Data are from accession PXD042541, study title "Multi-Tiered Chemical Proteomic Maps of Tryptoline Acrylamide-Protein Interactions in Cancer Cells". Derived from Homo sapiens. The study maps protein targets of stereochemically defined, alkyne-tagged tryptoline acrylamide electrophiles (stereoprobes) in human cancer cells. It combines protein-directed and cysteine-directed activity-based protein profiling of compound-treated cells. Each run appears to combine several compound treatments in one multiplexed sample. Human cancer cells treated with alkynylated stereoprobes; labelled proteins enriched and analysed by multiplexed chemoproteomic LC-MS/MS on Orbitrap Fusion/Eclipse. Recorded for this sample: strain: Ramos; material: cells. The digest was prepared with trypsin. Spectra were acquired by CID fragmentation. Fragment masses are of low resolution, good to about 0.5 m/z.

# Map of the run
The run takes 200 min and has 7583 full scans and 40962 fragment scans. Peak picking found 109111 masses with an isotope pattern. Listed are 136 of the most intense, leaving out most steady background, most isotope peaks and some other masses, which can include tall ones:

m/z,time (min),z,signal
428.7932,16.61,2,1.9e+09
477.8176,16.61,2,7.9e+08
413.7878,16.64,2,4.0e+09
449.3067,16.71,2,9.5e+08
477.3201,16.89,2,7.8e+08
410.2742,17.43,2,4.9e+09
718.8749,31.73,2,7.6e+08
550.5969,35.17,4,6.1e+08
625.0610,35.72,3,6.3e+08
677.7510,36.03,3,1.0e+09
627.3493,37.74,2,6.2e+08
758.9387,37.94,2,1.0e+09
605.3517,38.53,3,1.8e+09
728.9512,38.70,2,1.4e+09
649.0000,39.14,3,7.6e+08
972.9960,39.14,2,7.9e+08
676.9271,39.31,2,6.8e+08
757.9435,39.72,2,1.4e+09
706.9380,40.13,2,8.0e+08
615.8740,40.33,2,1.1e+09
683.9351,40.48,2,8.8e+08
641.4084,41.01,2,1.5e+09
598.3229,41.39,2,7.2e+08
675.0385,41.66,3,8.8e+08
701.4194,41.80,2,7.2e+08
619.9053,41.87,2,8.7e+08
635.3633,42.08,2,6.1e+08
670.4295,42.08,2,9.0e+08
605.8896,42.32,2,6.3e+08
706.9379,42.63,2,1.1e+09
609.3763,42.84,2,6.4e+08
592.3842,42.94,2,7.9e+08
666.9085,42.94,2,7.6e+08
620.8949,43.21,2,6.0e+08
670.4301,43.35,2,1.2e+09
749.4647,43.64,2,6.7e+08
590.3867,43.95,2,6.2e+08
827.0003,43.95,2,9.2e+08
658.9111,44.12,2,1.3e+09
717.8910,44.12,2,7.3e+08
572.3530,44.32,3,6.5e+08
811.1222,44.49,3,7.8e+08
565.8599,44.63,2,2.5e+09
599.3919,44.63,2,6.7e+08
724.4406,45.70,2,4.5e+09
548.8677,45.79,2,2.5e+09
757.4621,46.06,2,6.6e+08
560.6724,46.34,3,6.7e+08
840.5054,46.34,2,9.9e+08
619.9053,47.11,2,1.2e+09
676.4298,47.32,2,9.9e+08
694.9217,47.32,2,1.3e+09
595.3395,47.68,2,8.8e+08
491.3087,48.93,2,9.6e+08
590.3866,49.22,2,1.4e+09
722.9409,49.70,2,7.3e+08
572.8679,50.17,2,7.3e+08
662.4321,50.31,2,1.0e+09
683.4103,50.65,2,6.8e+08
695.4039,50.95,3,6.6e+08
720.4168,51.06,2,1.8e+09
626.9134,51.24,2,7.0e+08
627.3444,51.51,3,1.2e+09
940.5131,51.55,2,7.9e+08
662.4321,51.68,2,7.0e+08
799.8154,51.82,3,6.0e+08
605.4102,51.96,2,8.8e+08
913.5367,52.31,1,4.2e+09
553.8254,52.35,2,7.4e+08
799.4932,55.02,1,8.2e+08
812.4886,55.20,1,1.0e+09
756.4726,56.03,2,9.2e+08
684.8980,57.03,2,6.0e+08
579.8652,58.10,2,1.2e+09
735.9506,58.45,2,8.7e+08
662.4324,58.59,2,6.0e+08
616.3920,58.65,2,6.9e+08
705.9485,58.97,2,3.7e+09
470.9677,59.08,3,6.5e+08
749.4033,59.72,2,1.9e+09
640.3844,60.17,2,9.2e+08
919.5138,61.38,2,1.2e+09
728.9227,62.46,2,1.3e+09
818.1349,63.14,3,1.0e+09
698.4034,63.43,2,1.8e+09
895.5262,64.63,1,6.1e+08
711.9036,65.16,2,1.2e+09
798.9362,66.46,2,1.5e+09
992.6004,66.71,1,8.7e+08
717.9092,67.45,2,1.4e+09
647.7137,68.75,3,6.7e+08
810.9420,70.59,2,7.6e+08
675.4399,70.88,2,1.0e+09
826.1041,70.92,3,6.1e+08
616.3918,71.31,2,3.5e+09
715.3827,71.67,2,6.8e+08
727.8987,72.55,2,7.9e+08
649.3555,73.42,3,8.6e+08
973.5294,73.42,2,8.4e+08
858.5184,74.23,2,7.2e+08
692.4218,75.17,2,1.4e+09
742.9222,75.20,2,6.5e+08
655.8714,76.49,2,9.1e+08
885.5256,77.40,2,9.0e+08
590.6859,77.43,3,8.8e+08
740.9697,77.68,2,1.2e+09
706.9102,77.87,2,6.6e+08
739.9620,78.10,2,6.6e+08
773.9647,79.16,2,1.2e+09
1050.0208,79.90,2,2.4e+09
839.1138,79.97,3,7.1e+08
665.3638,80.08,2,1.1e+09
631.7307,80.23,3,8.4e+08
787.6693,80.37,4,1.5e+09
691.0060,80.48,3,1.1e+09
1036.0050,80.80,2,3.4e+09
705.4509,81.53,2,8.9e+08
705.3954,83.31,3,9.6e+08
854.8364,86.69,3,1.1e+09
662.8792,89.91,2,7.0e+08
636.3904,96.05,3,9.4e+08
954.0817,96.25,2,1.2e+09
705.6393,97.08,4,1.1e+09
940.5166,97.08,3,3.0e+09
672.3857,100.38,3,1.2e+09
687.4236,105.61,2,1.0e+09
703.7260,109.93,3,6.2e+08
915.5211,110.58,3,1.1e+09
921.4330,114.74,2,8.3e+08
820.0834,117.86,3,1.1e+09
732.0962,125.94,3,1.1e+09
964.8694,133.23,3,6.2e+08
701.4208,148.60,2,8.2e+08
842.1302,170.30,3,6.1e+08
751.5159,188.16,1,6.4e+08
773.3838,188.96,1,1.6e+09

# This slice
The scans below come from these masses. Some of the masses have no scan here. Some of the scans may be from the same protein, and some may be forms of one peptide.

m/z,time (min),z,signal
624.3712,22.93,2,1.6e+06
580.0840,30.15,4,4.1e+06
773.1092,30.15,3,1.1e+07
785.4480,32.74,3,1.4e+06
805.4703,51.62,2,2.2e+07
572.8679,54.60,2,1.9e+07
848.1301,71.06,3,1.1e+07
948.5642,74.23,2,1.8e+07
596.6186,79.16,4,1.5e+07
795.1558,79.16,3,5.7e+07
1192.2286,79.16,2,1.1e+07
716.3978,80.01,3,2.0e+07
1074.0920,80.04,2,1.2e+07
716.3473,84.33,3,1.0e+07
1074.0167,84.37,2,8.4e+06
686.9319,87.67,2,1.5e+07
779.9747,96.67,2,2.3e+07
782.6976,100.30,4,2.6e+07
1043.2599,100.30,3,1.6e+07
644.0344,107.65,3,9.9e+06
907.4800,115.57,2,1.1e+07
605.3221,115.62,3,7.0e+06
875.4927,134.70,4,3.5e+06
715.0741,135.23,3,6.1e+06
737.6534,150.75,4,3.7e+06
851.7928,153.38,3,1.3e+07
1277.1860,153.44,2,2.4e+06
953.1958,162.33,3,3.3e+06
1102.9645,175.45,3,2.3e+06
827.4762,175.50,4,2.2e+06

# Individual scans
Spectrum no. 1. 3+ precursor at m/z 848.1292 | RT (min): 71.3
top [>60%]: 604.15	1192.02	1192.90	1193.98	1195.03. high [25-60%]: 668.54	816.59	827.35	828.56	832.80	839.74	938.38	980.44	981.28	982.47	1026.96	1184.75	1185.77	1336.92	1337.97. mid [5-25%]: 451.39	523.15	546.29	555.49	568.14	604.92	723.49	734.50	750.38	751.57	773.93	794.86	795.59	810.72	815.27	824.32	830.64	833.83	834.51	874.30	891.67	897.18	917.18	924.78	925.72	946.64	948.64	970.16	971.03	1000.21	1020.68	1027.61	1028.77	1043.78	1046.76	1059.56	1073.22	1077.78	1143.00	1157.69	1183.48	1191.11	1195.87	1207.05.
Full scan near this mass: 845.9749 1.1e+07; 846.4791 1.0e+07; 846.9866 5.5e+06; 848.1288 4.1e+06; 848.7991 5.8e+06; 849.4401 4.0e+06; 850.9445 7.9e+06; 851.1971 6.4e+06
Candidate: (+304.21)-GEIFPSRDPITTAGQPLPGER (probable)
From: Isoform 3 of Ligand-dependent corepressor (LCOR, Q96JN0-3)
Annotated peaks:
  604.15 b8 2+
  668.54 y6
  751.57 b4
  830.64 b5-H2O
  874.30 b14 2+
  924.78 y9
  938.38 b15 2+
  970.16 y18 2+
  1026.96 y19 2+
  1184.75 b20 2+
  1336.92 y13
  1337.97 y13 13C

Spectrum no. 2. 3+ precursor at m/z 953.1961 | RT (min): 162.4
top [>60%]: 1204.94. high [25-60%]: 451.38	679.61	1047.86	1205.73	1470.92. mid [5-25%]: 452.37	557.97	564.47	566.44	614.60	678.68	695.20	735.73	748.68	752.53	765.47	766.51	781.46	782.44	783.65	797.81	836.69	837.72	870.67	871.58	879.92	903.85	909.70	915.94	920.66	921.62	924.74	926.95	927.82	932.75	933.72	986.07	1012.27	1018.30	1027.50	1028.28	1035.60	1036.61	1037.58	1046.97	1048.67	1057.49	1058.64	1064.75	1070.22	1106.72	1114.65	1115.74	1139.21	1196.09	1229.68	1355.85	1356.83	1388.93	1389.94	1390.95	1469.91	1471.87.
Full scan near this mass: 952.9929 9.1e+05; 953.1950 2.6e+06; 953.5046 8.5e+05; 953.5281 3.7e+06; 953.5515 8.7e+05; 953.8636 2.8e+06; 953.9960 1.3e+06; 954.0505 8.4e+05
Candidate: (+304.21)-QQFEGYGLEIPDILNASNLK(+304.21) (secure)
From: Translation machinery-associated protein 16 (TMA16, Q96EY4)
Annotated peaks:
  451.38 y1
  564.47 y2
  614.60 b8 2+
  678.68 y3
  695.20 y10 2+
  735.73 b10 2+
  765.47 y4
  766.51 y4 13C
  836.69 y5
  932.75 y6-H2O
  1057.49 b6
  1114.65 b7
  1115.74 b7 13C
  1356.83 b9
  1388.93 y10
  1469.91 b10

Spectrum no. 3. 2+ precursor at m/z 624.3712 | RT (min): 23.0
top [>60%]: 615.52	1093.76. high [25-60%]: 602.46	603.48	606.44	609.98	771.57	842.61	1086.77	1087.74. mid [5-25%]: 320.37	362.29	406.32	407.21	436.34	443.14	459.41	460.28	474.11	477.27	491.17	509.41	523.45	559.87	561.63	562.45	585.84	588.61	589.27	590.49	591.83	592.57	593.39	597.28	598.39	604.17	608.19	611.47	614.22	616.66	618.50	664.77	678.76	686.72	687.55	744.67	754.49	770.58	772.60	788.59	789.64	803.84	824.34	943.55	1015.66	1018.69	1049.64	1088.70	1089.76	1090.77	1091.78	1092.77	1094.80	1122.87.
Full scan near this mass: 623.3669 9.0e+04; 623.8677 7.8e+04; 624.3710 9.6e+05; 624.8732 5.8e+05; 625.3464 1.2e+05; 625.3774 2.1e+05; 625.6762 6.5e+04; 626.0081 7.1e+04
Candidate: (+304.21)-TAPLTPTSR (probable)
From: Sarcoplasmic/endoplasmic reticulum calcium ATPase 3 (ATP2A3, Q93084)
Annotated peaks:
  406.32 b1
  407.21 b1 13C
  459.41 b2-H2O
  460.28 y4
  477.27 b2
  615.52 p-H2O 2+
  687.55 b4
  754.49 y7-NH3
  770.58 b5-H2O
  771.57 y7
  772.60 y7 13C
  788.59 b5
  789.64 b5 13C
  842.61 y8

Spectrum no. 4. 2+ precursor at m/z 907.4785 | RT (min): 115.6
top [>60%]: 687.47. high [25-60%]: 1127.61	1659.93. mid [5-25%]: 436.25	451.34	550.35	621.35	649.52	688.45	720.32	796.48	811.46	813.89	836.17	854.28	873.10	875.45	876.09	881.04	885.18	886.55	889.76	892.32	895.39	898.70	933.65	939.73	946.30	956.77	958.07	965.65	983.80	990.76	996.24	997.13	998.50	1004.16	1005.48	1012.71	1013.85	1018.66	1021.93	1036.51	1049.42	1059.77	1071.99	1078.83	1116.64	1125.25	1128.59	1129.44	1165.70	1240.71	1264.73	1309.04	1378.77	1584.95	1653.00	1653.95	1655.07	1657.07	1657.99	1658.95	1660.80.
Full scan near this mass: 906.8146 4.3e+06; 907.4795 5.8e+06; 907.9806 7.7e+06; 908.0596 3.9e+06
Candidate: (+304.21)-MNVFDTDLQALSR (secure)
From: Sarcoplasmic/endoplasmic reticulum calcium ATPase 3 (ATP2A3, Q93084)
Annotated peaks:
  436.25 b1
  550.35 b2
  621.35 a3
  649.52 b3
  687.47 y6
  688.45 y6 13C
  796.48 b4
  886.55 y8-NH3
  898.70 p-H2O 2+
  1012.71 b6
  1018.66 y9
  1127.61 b7
  1128.59 b7 13C
  1165.70 y10
  1240.71 b8
  1264.73 y11
  1378.77 y12

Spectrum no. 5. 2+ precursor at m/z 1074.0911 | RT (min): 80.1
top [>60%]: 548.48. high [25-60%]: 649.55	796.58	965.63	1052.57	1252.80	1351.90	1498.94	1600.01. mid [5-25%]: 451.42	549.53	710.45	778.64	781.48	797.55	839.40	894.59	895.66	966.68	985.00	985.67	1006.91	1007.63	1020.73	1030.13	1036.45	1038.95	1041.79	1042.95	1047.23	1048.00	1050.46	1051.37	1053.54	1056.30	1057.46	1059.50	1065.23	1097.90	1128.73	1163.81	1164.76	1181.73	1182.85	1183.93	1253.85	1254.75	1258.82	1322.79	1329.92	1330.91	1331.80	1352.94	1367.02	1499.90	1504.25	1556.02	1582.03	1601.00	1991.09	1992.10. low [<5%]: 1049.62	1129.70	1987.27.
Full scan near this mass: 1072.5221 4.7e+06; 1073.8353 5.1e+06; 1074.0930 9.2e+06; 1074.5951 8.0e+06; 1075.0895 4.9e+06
Candidate: (+304.21)-ASC(+57.02)SALASEAVFTPK(+304.21) (secure)
From: Isoform 3 of Ligand-dependent corepressor (LCOR, Q96JN0-3)
Annotated peaks:
  451.42 y1
  548.48 y2
  549.53 y2 13C
  649.55 y3
  710.45 b4
  778.64 y4-H2O
  781.48 b5
  796.58 y4
  797.55 y4 13C
  894.59 b6
  895.66 y5
  965.63 b7
  966.68 y6
  1052.57 b8
  1053.54 b8 13C
  1065.23 p-H2O 2+
  1163.81 b9-H2O
  1181.73 b9
  1252.80 b10
  1253.85 y9
  1254.75 y9 13C
  1351.90 b11
  1352.94 b11 13C
  1367.02 y10
  1498.94 b12
  1499.90 b12 13C
  1582.03 b13-H2O
  1600.01 b13
  1601.00 b13 13C

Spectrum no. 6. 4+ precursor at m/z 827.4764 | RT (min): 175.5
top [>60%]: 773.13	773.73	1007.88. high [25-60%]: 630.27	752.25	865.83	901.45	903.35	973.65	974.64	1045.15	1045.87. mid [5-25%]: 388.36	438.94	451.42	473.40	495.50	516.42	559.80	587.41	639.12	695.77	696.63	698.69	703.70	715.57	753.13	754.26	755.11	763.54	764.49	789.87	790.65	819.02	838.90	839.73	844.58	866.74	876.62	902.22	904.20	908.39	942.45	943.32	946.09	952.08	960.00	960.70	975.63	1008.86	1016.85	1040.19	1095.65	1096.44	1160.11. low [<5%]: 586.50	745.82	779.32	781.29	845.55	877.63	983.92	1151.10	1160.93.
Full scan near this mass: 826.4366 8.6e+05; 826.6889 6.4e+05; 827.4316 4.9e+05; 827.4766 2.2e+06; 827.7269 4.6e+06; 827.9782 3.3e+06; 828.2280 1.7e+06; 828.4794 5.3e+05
Candidate: (+304.21)-TVEELLETGLIQVATK(+304.21)EEELNAIR (secure)
From: Kinectin (KTN1, Q86UP2)
Annotated peaks:
  473.40 y4
  495.50 b6 2+
  586.50 y5
  703.70 y9 2+
  715.57 y6
  752.25 b11 2+
  754.26 y10 2+
  763.54 b4
  773.73 y18 3+
  838.90 y12 2+
  844.58 y7
  845.55 y7 13C
  865.83 b13 2+
  876.62 b5
  877.63 b5 13C
  901.45 b14 2+
  903.35 y13 2+
  960.00 y14 2+
  973.65 y8
  974.64 y8 13C
  1160.11 y18 2+

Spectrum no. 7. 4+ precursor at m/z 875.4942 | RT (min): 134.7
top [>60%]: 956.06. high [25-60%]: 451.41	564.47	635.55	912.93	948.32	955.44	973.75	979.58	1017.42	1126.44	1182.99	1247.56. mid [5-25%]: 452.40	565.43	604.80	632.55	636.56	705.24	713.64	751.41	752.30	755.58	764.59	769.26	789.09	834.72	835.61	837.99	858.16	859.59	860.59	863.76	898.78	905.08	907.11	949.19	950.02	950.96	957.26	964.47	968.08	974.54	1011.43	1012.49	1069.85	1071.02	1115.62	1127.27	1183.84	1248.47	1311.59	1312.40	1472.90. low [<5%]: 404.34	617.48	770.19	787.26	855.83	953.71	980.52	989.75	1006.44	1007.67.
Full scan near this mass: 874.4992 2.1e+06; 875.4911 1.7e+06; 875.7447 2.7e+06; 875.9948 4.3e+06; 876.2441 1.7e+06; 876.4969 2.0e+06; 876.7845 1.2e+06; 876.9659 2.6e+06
Candidate: (+304.21)-VNK(+304.21)EESLQMQVQDILEQNEALK(+304.21) (secure)
From: Kinectin (KTN1, Q86UP2)
Annotated peaks:
  404.34 b1
  451.41 y1
  452.40 y1 13C
  564.47 y2
  565.43 y2 13C
  617.48 y3-H2O
  635.55 y3
  636.56 y3 13C
  705.24 b7 2+
  764.59 y4
  769.26 b8 2+
  834.72 b9 2+
  860.59 y5-H2O
  898.78 b10 2+
  948.32 b11 2+
  1012.49 b12 2+
  1069.85 b13 2+
  1126.44 b14 2+
  1182.99 b15 2+
  1247.56 b16 2+
  1311.59 b17 2+

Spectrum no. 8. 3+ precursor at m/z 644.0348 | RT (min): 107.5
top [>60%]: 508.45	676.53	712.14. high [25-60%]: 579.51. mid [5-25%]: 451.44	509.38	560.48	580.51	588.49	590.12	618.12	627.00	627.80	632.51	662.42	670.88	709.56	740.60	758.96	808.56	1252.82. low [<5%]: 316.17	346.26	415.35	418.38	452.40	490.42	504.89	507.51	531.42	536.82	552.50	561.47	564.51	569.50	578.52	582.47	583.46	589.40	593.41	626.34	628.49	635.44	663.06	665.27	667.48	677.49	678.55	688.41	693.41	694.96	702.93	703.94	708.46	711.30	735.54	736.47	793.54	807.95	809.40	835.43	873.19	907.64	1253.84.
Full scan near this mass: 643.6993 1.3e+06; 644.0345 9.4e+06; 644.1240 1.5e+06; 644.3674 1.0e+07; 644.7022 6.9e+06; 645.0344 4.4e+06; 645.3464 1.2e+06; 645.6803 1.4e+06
Candidate: (+304.21)-LGIFGDTEDVAGK(+304.21) (secure)
From: Sarcoplasmic/endoplasmic reticulum calcium ATPase 3 (ATP2A3, Q93084)
Annotated peaks:
  418.38 b1
  451.44 y1
  452.40 y1 13C
  490.42 y2-H2O
  504.89 b7 2+
  508.45 y2
  509.38 y2 13C
  569.50 b8 2+
  579.51 y3
  580.51 y3 13C
  588.49 b3
  589.40 b3 13C
  627.00 b9 2+
  667.48 b10-H2O 2+
  676.53 b10 2+
  702.93 b11-H2O 2+
  712.14 b11 2+
  735.54 b4
  736.47 b4 13C
  740.60 b12 2+
  793.54 y5
  907.64 b6
  1252.82 b9
  1253.84 b9 13C

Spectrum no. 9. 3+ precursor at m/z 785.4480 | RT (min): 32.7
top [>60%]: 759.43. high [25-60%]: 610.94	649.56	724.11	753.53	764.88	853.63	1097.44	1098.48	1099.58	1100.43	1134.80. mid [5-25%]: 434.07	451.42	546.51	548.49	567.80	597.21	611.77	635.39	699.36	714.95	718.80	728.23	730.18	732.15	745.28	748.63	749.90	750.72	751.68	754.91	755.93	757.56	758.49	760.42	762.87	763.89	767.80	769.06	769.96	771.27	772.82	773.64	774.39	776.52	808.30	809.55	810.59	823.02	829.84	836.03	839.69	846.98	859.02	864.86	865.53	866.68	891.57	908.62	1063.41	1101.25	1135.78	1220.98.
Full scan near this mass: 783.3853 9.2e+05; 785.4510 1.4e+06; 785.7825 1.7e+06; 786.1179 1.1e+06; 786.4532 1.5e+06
Candidate: (+304.21)-K(+304.21)EPQEPEVC(+57.02)PTK(+304.21) (secure)
From: Isoform 3 of Ligand-dependent corepressor (LCOR, Q96JN0-3)
Annotated peaks:
  434.07 b2 2+
  451.42 y1
  546.51 b4 2+
  610.94 b5 2+
  649.56 y3
  724.11 b7 2+
  745.28 y10 2+
  773.64 b8 2+
  809.55 y4
  810.59 y4 13C
  853.63 b9 2+
  866.68 b2
  891.57 y5-NH3
  908.62 y5
  1134.80 y7
  1135.78 y7 13C
  1220.98 b5

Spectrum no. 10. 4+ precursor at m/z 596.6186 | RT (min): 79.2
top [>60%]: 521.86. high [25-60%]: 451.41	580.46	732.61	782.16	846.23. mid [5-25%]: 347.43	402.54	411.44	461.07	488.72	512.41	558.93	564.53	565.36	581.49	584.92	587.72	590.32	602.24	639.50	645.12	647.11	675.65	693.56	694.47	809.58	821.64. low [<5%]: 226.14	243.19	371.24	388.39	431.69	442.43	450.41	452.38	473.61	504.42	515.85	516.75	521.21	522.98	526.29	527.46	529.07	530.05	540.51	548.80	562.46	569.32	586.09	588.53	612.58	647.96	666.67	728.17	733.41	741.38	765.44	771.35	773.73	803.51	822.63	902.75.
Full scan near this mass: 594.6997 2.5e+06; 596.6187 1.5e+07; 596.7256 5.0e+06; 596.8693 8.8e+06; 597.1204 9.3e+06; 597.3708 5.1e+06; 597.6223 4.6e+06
Candidate: (+304.21)-ALK(+304.21)EEIGNVQLEK(+304.21) (secure)
From: Kinectin (KTN1, Q86UP2)
Annotated peaks:
  451.41 y1
  452.38 y1 13C
  562.46 y2-H2O
  580.46 y2
  581.49 y2 13C
  590.32 b5 2+
  647.11 b6 2+
  675.65 b7 2+
  693.56 y3
  694.47 y3 13C
  782.16 b9 2+
  821.64 y4
  822.63 y4 13C
  846.23 b10 2+

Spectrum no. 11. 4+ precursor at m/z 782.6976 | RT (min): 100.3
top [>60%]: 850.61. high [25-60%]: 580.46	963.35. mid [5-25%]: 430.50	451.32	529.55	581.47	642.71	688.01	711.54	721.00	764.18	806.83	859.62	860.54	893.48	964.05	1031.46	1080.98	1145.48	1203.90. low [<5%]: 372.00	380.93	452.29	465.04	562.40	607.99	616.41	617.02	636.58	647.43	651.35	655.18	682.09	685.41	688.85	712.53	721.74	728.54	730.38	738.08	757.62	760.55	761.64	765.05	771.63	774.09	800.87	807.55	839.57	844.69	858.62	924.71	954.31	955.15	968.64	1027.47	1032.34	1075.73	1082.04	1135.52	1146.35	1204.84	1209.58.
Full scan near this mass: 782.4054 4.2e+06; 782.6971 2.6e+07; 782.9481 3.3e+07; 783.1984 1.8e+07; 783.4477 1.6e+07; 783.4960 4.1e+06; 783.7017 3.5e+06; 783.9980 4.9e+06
Candidate: (+304.21)-LQTLVSEQPNK(+304.21)DVVEQMEK(+304.21) (secure)
From: Kinectin (KTN1, Q86UP2)
Annotated peaks:
  430.50 b5 2+
  451.32 y1
  452.29 y1 13C
  562.40 y2-H2O
  580.46 y2
  581.47 y2 13C
  647.43 b3
  711.54 y3
  712.53 y3 13C
  760.55 b4
  839.57 y4
  859.62 b5
  860.54 b5 13C
  963.35 y11 2+
  968.64 y5
  1031.46 b13 2+
  1075.73 b7
  1080.98 b14 2+
  1145.48 b15 2+
  1203.90 b8
  1204.84 b8 13C

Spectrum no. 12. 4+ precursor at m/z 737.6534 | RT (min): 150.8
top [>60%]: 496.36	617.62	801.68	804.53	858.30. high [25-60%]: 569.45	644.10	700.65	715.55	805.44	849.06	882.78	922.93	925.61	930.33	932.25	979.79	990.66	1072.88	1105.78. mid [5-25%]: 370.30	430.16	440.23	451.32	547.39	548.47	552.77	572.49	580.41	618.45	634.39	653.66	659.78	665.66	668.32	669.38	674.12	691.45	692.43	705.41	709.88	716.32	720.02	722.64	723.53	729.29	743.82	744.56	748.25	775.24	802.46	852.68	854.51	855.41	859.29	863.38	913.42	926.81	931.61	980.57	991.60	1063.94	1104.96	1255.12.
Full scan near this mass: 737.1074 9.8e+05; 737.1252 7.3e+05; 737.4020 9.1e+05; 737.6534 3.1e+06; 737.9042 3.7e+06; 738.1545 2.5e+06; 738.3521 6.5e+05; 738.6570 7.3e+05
Candidate: (+304.21)-EISGLWNELDSLK(+304.21)DAVEHQR (secure)
From: Kinectin (KTN1, Q86UP2)
Annotated peaks:
  370.30 y6 2+
  440.23 y3
  547.39 b2
  569.45 y4
  634.39 b3
  644.10 y8 2+
  653.66 y14 3+
  668.32 y5
  691.45 b4
  692.43 b4 13C
  700.65 y9 2+
  715.55 y15 3+
  775.24 b11 2+
  801.68 y11 2+
  804.53 b5
  805.44 b5 13C
  854.51 y7
  855.41 y7 13C
  858.30 y12 2+
  882.78 b18 3+
  922.93 y13 2+
  925.61 b19 3+
  979.79 y14 2+
  990.66 b6
  991.60 b6 13C
  1072.88 y15 2+
  1255.12 b17 2+

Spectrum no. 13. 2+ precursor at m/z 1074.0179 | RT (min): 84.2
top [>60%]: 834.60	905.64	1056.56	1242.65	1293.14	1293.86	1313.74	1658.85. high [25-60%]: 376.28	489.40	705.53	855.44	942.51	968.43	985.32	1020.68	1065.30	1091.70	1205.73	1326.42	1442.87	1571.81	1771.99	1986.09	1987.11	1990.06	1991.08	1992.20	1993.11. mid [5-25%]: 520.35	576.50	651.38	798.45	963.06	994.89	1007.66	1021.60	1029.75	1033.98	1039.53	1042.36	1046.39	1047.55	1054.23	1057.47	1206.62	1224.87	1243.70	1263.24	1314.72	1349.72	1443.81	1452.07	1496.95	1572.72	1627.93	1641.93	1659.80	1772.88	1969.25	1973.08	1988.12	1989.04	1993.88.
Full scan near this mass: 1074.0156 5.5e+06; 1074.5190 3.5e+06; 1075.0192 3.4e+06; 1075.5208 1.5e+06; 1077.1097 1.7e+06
Candidate: (+304.21)-ALSEEAWNSGFMGNSSR (secure)
From: Isoform 3 of Ligand-dependent corepressor (LCOR, Q96JN0-3)
Annotated peaks:
  376.28 b1
  489.40 b2
  520.35 y5
  576.50 b3
  651.38 y6
  705.53 b4
  798.45 y7
  834.60 b5
  855.44 y8
  905.64 b6
  942.51 y9
  1039.53 y10-NH3
  1056.56 y10
  1057.47 y10 13C
  1065.30 p-H2O 2+
  1091.70 b7
  1205.73 b8
  1206.62 b8 13C
  1242.65 y11
  1243.70 y11 13C
  1313.74 y12
  1314.72 y12 13C
  1349.72 b10
  1442.87 y13
  1443.81 y13 13C
  1496.95 b11
  1571.81 y14
  1572.72 y14 13C
  1627.93 b12
  1658.85 y15
  1659.80 y15 13C
  1771.99 y16
  1772.88 y16 13C
  1973.08 b16

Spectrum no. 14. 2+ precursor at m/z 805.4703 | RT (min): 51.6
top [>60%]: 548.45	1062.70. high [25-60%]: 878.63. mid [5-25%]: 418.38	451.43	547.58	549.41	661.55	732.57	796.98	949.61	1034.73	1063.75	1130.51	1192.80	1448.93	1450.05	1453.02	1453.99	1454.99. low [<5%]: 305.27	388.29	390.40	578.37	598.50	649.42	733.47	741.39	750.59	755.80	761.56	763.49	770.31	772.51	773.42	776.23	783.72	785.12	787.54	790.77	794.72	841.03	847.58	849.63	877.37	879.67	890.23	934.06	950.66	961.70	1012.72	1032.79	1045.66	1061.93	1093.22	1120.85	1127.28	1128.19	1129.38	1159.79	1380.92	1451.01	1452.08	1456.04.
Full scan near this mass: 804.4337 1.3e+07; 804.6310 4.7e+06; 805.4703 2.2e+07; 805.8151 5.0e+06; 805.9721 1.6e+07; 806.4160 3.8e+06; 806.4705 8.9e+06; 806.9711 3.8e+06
Candidate: (+304.21)-IC(+57.02)ANDAIPK(+304.21) (secure)
From: Translation machinery-associated protein 16 (TMA16, Q96EY4)
Annotated peaks:
  390.40 a1
  418.38 b1
  451.43 y1
  548.45 y2
  549.41 y2 13C
  578.37 b2
  649.42 b3
  661.55 y3
  732.57 y4
  733.47 y4 13C
  763.49 b4
  847.58 y5
  878.63 b5
  879.67 b5 13C
  949.61 b6
  950.66 b6 13C
  961.70 y6
  1032.79 y7
  1034.73 a7
  1045.66 b7-NH3
  1062.70 b7
  1063.75 b7 13C
  1159.79 b8
  1192.80 y8

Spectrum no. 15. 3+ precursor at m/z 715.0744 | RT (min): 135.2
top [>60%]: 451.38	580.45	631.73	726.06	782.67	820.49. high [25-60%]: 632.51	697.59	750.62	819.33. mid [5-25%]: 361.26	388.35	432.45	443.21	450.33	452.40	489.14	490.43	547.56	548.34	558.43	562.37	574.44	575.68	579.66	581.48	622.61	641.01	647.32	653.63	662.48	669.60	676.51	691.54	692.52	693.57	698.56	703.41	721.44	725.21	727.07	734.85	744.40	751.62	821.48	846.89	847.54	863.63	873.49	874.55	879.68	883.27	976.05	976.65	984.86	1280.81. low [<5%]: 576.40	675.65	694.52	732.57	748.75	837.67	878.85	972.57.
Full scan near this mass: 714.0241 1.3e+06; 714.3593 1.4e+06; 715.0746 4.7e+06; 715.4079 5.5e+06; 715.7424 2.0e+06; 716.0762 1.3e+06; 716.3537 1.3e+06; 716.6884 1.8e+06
Candidate: (+304.21)-EGMVVPESFLGLEK(+304.21) (secure)
From: Protein Jade-1 (JADE1, Q6IE81)
Annotated peaks:
  361.26 b4 2+
  432.45 y5 2+
  451.38 y1
  452.40 y1 13C
  558.43 b8-H2O 2+
  562.37 y2-H2O
  580.45 y2
  581.48 y2 13C
  641.01 b9 2+
  662.48 y9 2+
  676.51 y3-NH3
  693.57 y3
  694.52 y3 13C
  697.59 b10 2+
  703.41 b4-H2O
  721.44 b4
  726.06 b11 2+
  732.57 y4-H2O
  750.62 y4
  751.62 y4 13C
  782.67 b12 2+
  820.49 b5
  821.48 b5 13C
  863.63 y5
  1280.81 b9

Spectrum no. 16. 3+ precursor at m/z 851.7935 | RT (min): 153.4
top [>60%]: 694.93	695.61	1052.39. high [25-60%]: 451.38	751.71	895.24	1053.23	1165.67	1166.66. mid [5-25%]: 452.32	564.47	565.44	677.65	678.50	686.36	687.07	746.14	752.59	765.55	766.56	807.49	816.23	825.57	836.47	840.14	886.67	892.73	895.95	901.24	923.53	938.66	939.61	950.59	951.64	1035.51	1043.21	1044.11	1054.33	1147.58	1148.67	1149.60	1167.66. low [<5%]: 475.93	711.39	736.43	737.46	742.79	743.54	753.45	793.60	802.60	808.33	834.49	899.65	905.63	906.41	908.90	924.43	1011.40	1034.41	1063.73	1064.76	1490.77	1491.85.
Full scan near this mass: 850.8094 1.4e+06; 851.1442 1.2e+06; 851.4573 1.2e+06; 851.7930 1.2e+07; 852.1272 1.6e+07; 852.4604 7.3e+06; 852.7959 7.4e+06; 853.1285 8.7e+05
Against scan 2, the neutral mass is about 304.21 Da lighter. Recurring here: scan 2's y1, y2, y3, y4, y5 and y10 2+. Moved by the same mass: scan 2's b10 to 1165.67.
Candidate: QQFEGYGLEIPDILNASNLK(+304.21) (secure)
From: Translation machinery-associated protein 16 (TMA16, Q96EY4)
Annotated peaks:
  451.38 y1
  452.32 y1 13C
  475.93 y6 2+
  564.47 y2
  565.44 y2 13C
  678.50 y3
  686.36 y10-NH3 2+ or y10-H2O 2+
  694.93 y10 2+
  736.43 b6-NH3
  746.14 b13 2+
  751.71 y11 2+
  765.55 y4
  766.56 y4 13C
  802.60 b14 2+
  816.23 y12 2+
  836.47 y5
  895.24 b16 2+
  901.24 y14 2+
  906.41 b8-NH3
  923.53 b8
  924.43 b8 13C
  938.66 b17 2+
  950.59 y6
  951.64 y6 13C
  1034.41 b9-H2O
  1035.51 b9-NH3
  1043.21 b19-H2O 2+
  1052.39 b19 2+ or b9
  1063.73 y7
  1064.76 y7 13C
  1147.58 b10-H2O
  1148.67 b10-NH3 or y18 2+
  1165.67 b10
  1166.66 b10 13C
  1490.77 b13
  1491.85 b13 13C

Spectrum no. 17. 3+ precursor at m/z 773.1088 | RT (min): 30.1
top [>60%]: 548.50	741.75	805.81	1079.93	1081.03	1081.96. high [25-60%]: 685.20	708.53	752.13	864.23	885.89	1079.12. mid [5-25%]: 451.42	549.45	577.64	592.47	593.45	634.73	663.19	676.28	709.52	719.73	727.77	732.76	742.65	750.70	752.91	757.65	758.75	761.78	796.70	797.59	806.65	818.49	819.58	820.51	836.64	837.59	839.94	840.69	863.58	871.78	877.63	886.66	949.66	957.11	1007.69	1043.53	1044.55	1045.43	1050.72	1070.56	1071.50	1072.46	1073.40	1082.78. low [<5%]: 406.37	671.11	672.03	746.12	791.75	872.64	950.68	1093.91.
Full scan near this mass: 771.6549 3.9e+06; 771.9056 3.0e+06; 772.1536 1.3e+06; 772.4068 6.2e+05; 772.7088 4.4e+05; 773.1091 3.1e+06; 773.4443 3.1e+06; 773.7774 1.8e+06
Candidate: (+304.21)-TADK(+304.21)ENTLQC(+57.02)PK(+304.21) (secure)
From: Isoform 3 of Ligand-dependent corepressor (LCOR, Q96JN0-3)
Annotated peaks:
  406.37 b1
  451.42 y1
  548.50 y2
  549.45 y2 13C
  577.64 b5 2+
  592.47 b3
  593.45 b3 13C
  634.73 b6 2+
  685.20 b7 2+
  708.53 y3
  709.52 y3 13C
  732.76 b8-H2O 2+
  741.75 b8 2+
  796.70 b9-H2O 2+
  805.81 b9 2+
  818.49 y4-H2O
  836.64 y4
  837.59 y4 13C
  863.58 y9 2+
  885.89 b10 2+
  949.66 y5
  950.68 y5 13C
  1007.69 b4-NH3
  1050.72 y6

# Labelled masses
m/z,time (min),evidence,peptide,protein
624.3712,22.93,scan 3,(+304.21)-TAPLTPTSR,ATP2A3
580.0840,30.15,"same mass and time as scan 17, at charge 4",(+304.21)-TADK(+304.21)ENTLQC(+57.02)PK(+304.21),LCOR
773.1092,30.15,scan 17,(+304.21)-TADK(+304.21)ENTLQC(+57.02)PK(+304.21),LCOR
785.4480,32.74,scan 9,(+304.21)-K(+304.21)EPQEPEVC(+57.02)PTK(+304.21),LCOR
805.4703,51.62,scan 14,(+304.21)-IC(+57.02)ANDAIPK(+304.21),TMA16
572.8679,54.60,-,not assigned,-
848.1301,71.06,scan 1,(+304.21)-GEIFPSRDPITTAGQPLPGER,LCOR
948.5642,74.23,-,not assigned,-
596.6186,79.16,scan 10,(+304.21)-ALK(+304.21)EEIGNVQLEK(+304.21),KTN1
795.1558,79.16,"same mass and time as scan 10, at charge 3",(+304.21)-ALK(+304.21)EEIGNVQLEK(+304.21),KTN1
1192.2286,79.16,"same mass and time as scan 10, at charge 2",(+304.21)-ALK(+304.21)EEIGNVQLEK(+304.21),KTN1
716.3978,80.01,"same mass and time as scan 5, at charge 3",(+304.21)-ASC(+57.02)SALASEAVFTPK(+304.21),LCOR
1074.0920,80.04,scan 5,(+304.21)-ASC(+57.02)SALASEAVFTPK(+304.21),LCOR
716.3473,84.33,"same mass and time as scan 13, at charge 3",(+304.21)-ALSEEAWNSGFMGNSSR,LCOR
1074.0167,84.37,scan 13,(+304.21)-ALSEEAWNSGFMGNSSR,LCOR
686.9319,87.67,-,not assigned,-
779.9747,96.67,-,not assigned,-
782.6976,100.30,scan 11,(+304.21)-LQTLVSEQPNK(+304.21)DVVEQMEK(+304.21),KTN1
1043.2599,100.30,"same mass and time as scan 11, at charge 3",(+304.21)-LQTLVSEQPNK(+304.21)DVVEQMEK(+304.21),KTN1
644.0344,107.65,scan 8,(+304.21)-LGIFGDTEDVAGK(+304.21),ATP2A3
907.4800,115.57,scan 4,(+304.21)-MNVFDTDLQALSR,ATP2A3
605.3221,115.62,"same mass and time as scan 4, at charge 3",(+304.21)-MNVFDTDLQALSR,ATP2A3
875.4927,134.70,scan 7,(+304.21)-VNK(+304.21)EESLQMQVQDILEQNEALK(+304.21),KTN1
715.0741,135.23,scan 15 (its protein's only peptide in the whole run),(+304.21)-EGMVVPESFLGLEK(+304.21),JADE1 (rests on one peptide)
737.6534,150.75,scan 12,(+304.21)-EISGLWNELDSLK(+304.21)DAVEHQR,KTN1
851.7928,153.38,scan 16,QQFEGYGLEIPDILNASNLK(+304.21),TMA16
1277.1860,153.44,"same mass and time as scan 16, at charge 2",QQFEGYGLEIPDILNASNLK(+304.21),TMA16
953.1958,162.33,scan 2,(+304.21)-QQFEGYGLEIPDILNASNLK(+304.21),TMA16
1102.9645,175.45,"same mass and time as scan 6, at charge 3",(+304.21)-TVEELLETGLIQVATK(+304.21)EEELNAIR,KTN1
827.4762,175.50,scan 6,(+304.21)-TVEELLETGLIQVATK(+304.21)EEELNAIR,KTN1

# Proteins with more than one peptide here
- Scans 1, 5, 9, 13 and 17: 5 peptides of Isoform 3 of Ligand-dependent corepressor (LCOR, Q96JN0-3). These scans cover residues 346-374, 529-543, 586-597 and 925-945 of its 1557 residues.
- Scans 2, 14 and 16: 2 peptides of Translation machinery-associated protein 16 (TMA16, Q96EY4). These scans cover residues 122-141 and 161-169 of its 203 residues.
- Scans 3, 4 and 8: 3 peptides of Sarcoplasmic/endoplasmic reticulum calcium ATPase 3 (ATP2A3, Q93084). These scans cover residues 452-464, 534-542 and 639-651 of its 999 residues.
- Scans 6, 7, 10, 11 and 12: 5 peptides of Kinectin (KTN1, Q86UP2). These scans cover residues 561-582, 717-735, 746-769, 840-852 and 1007-1026 of its 1357 residues.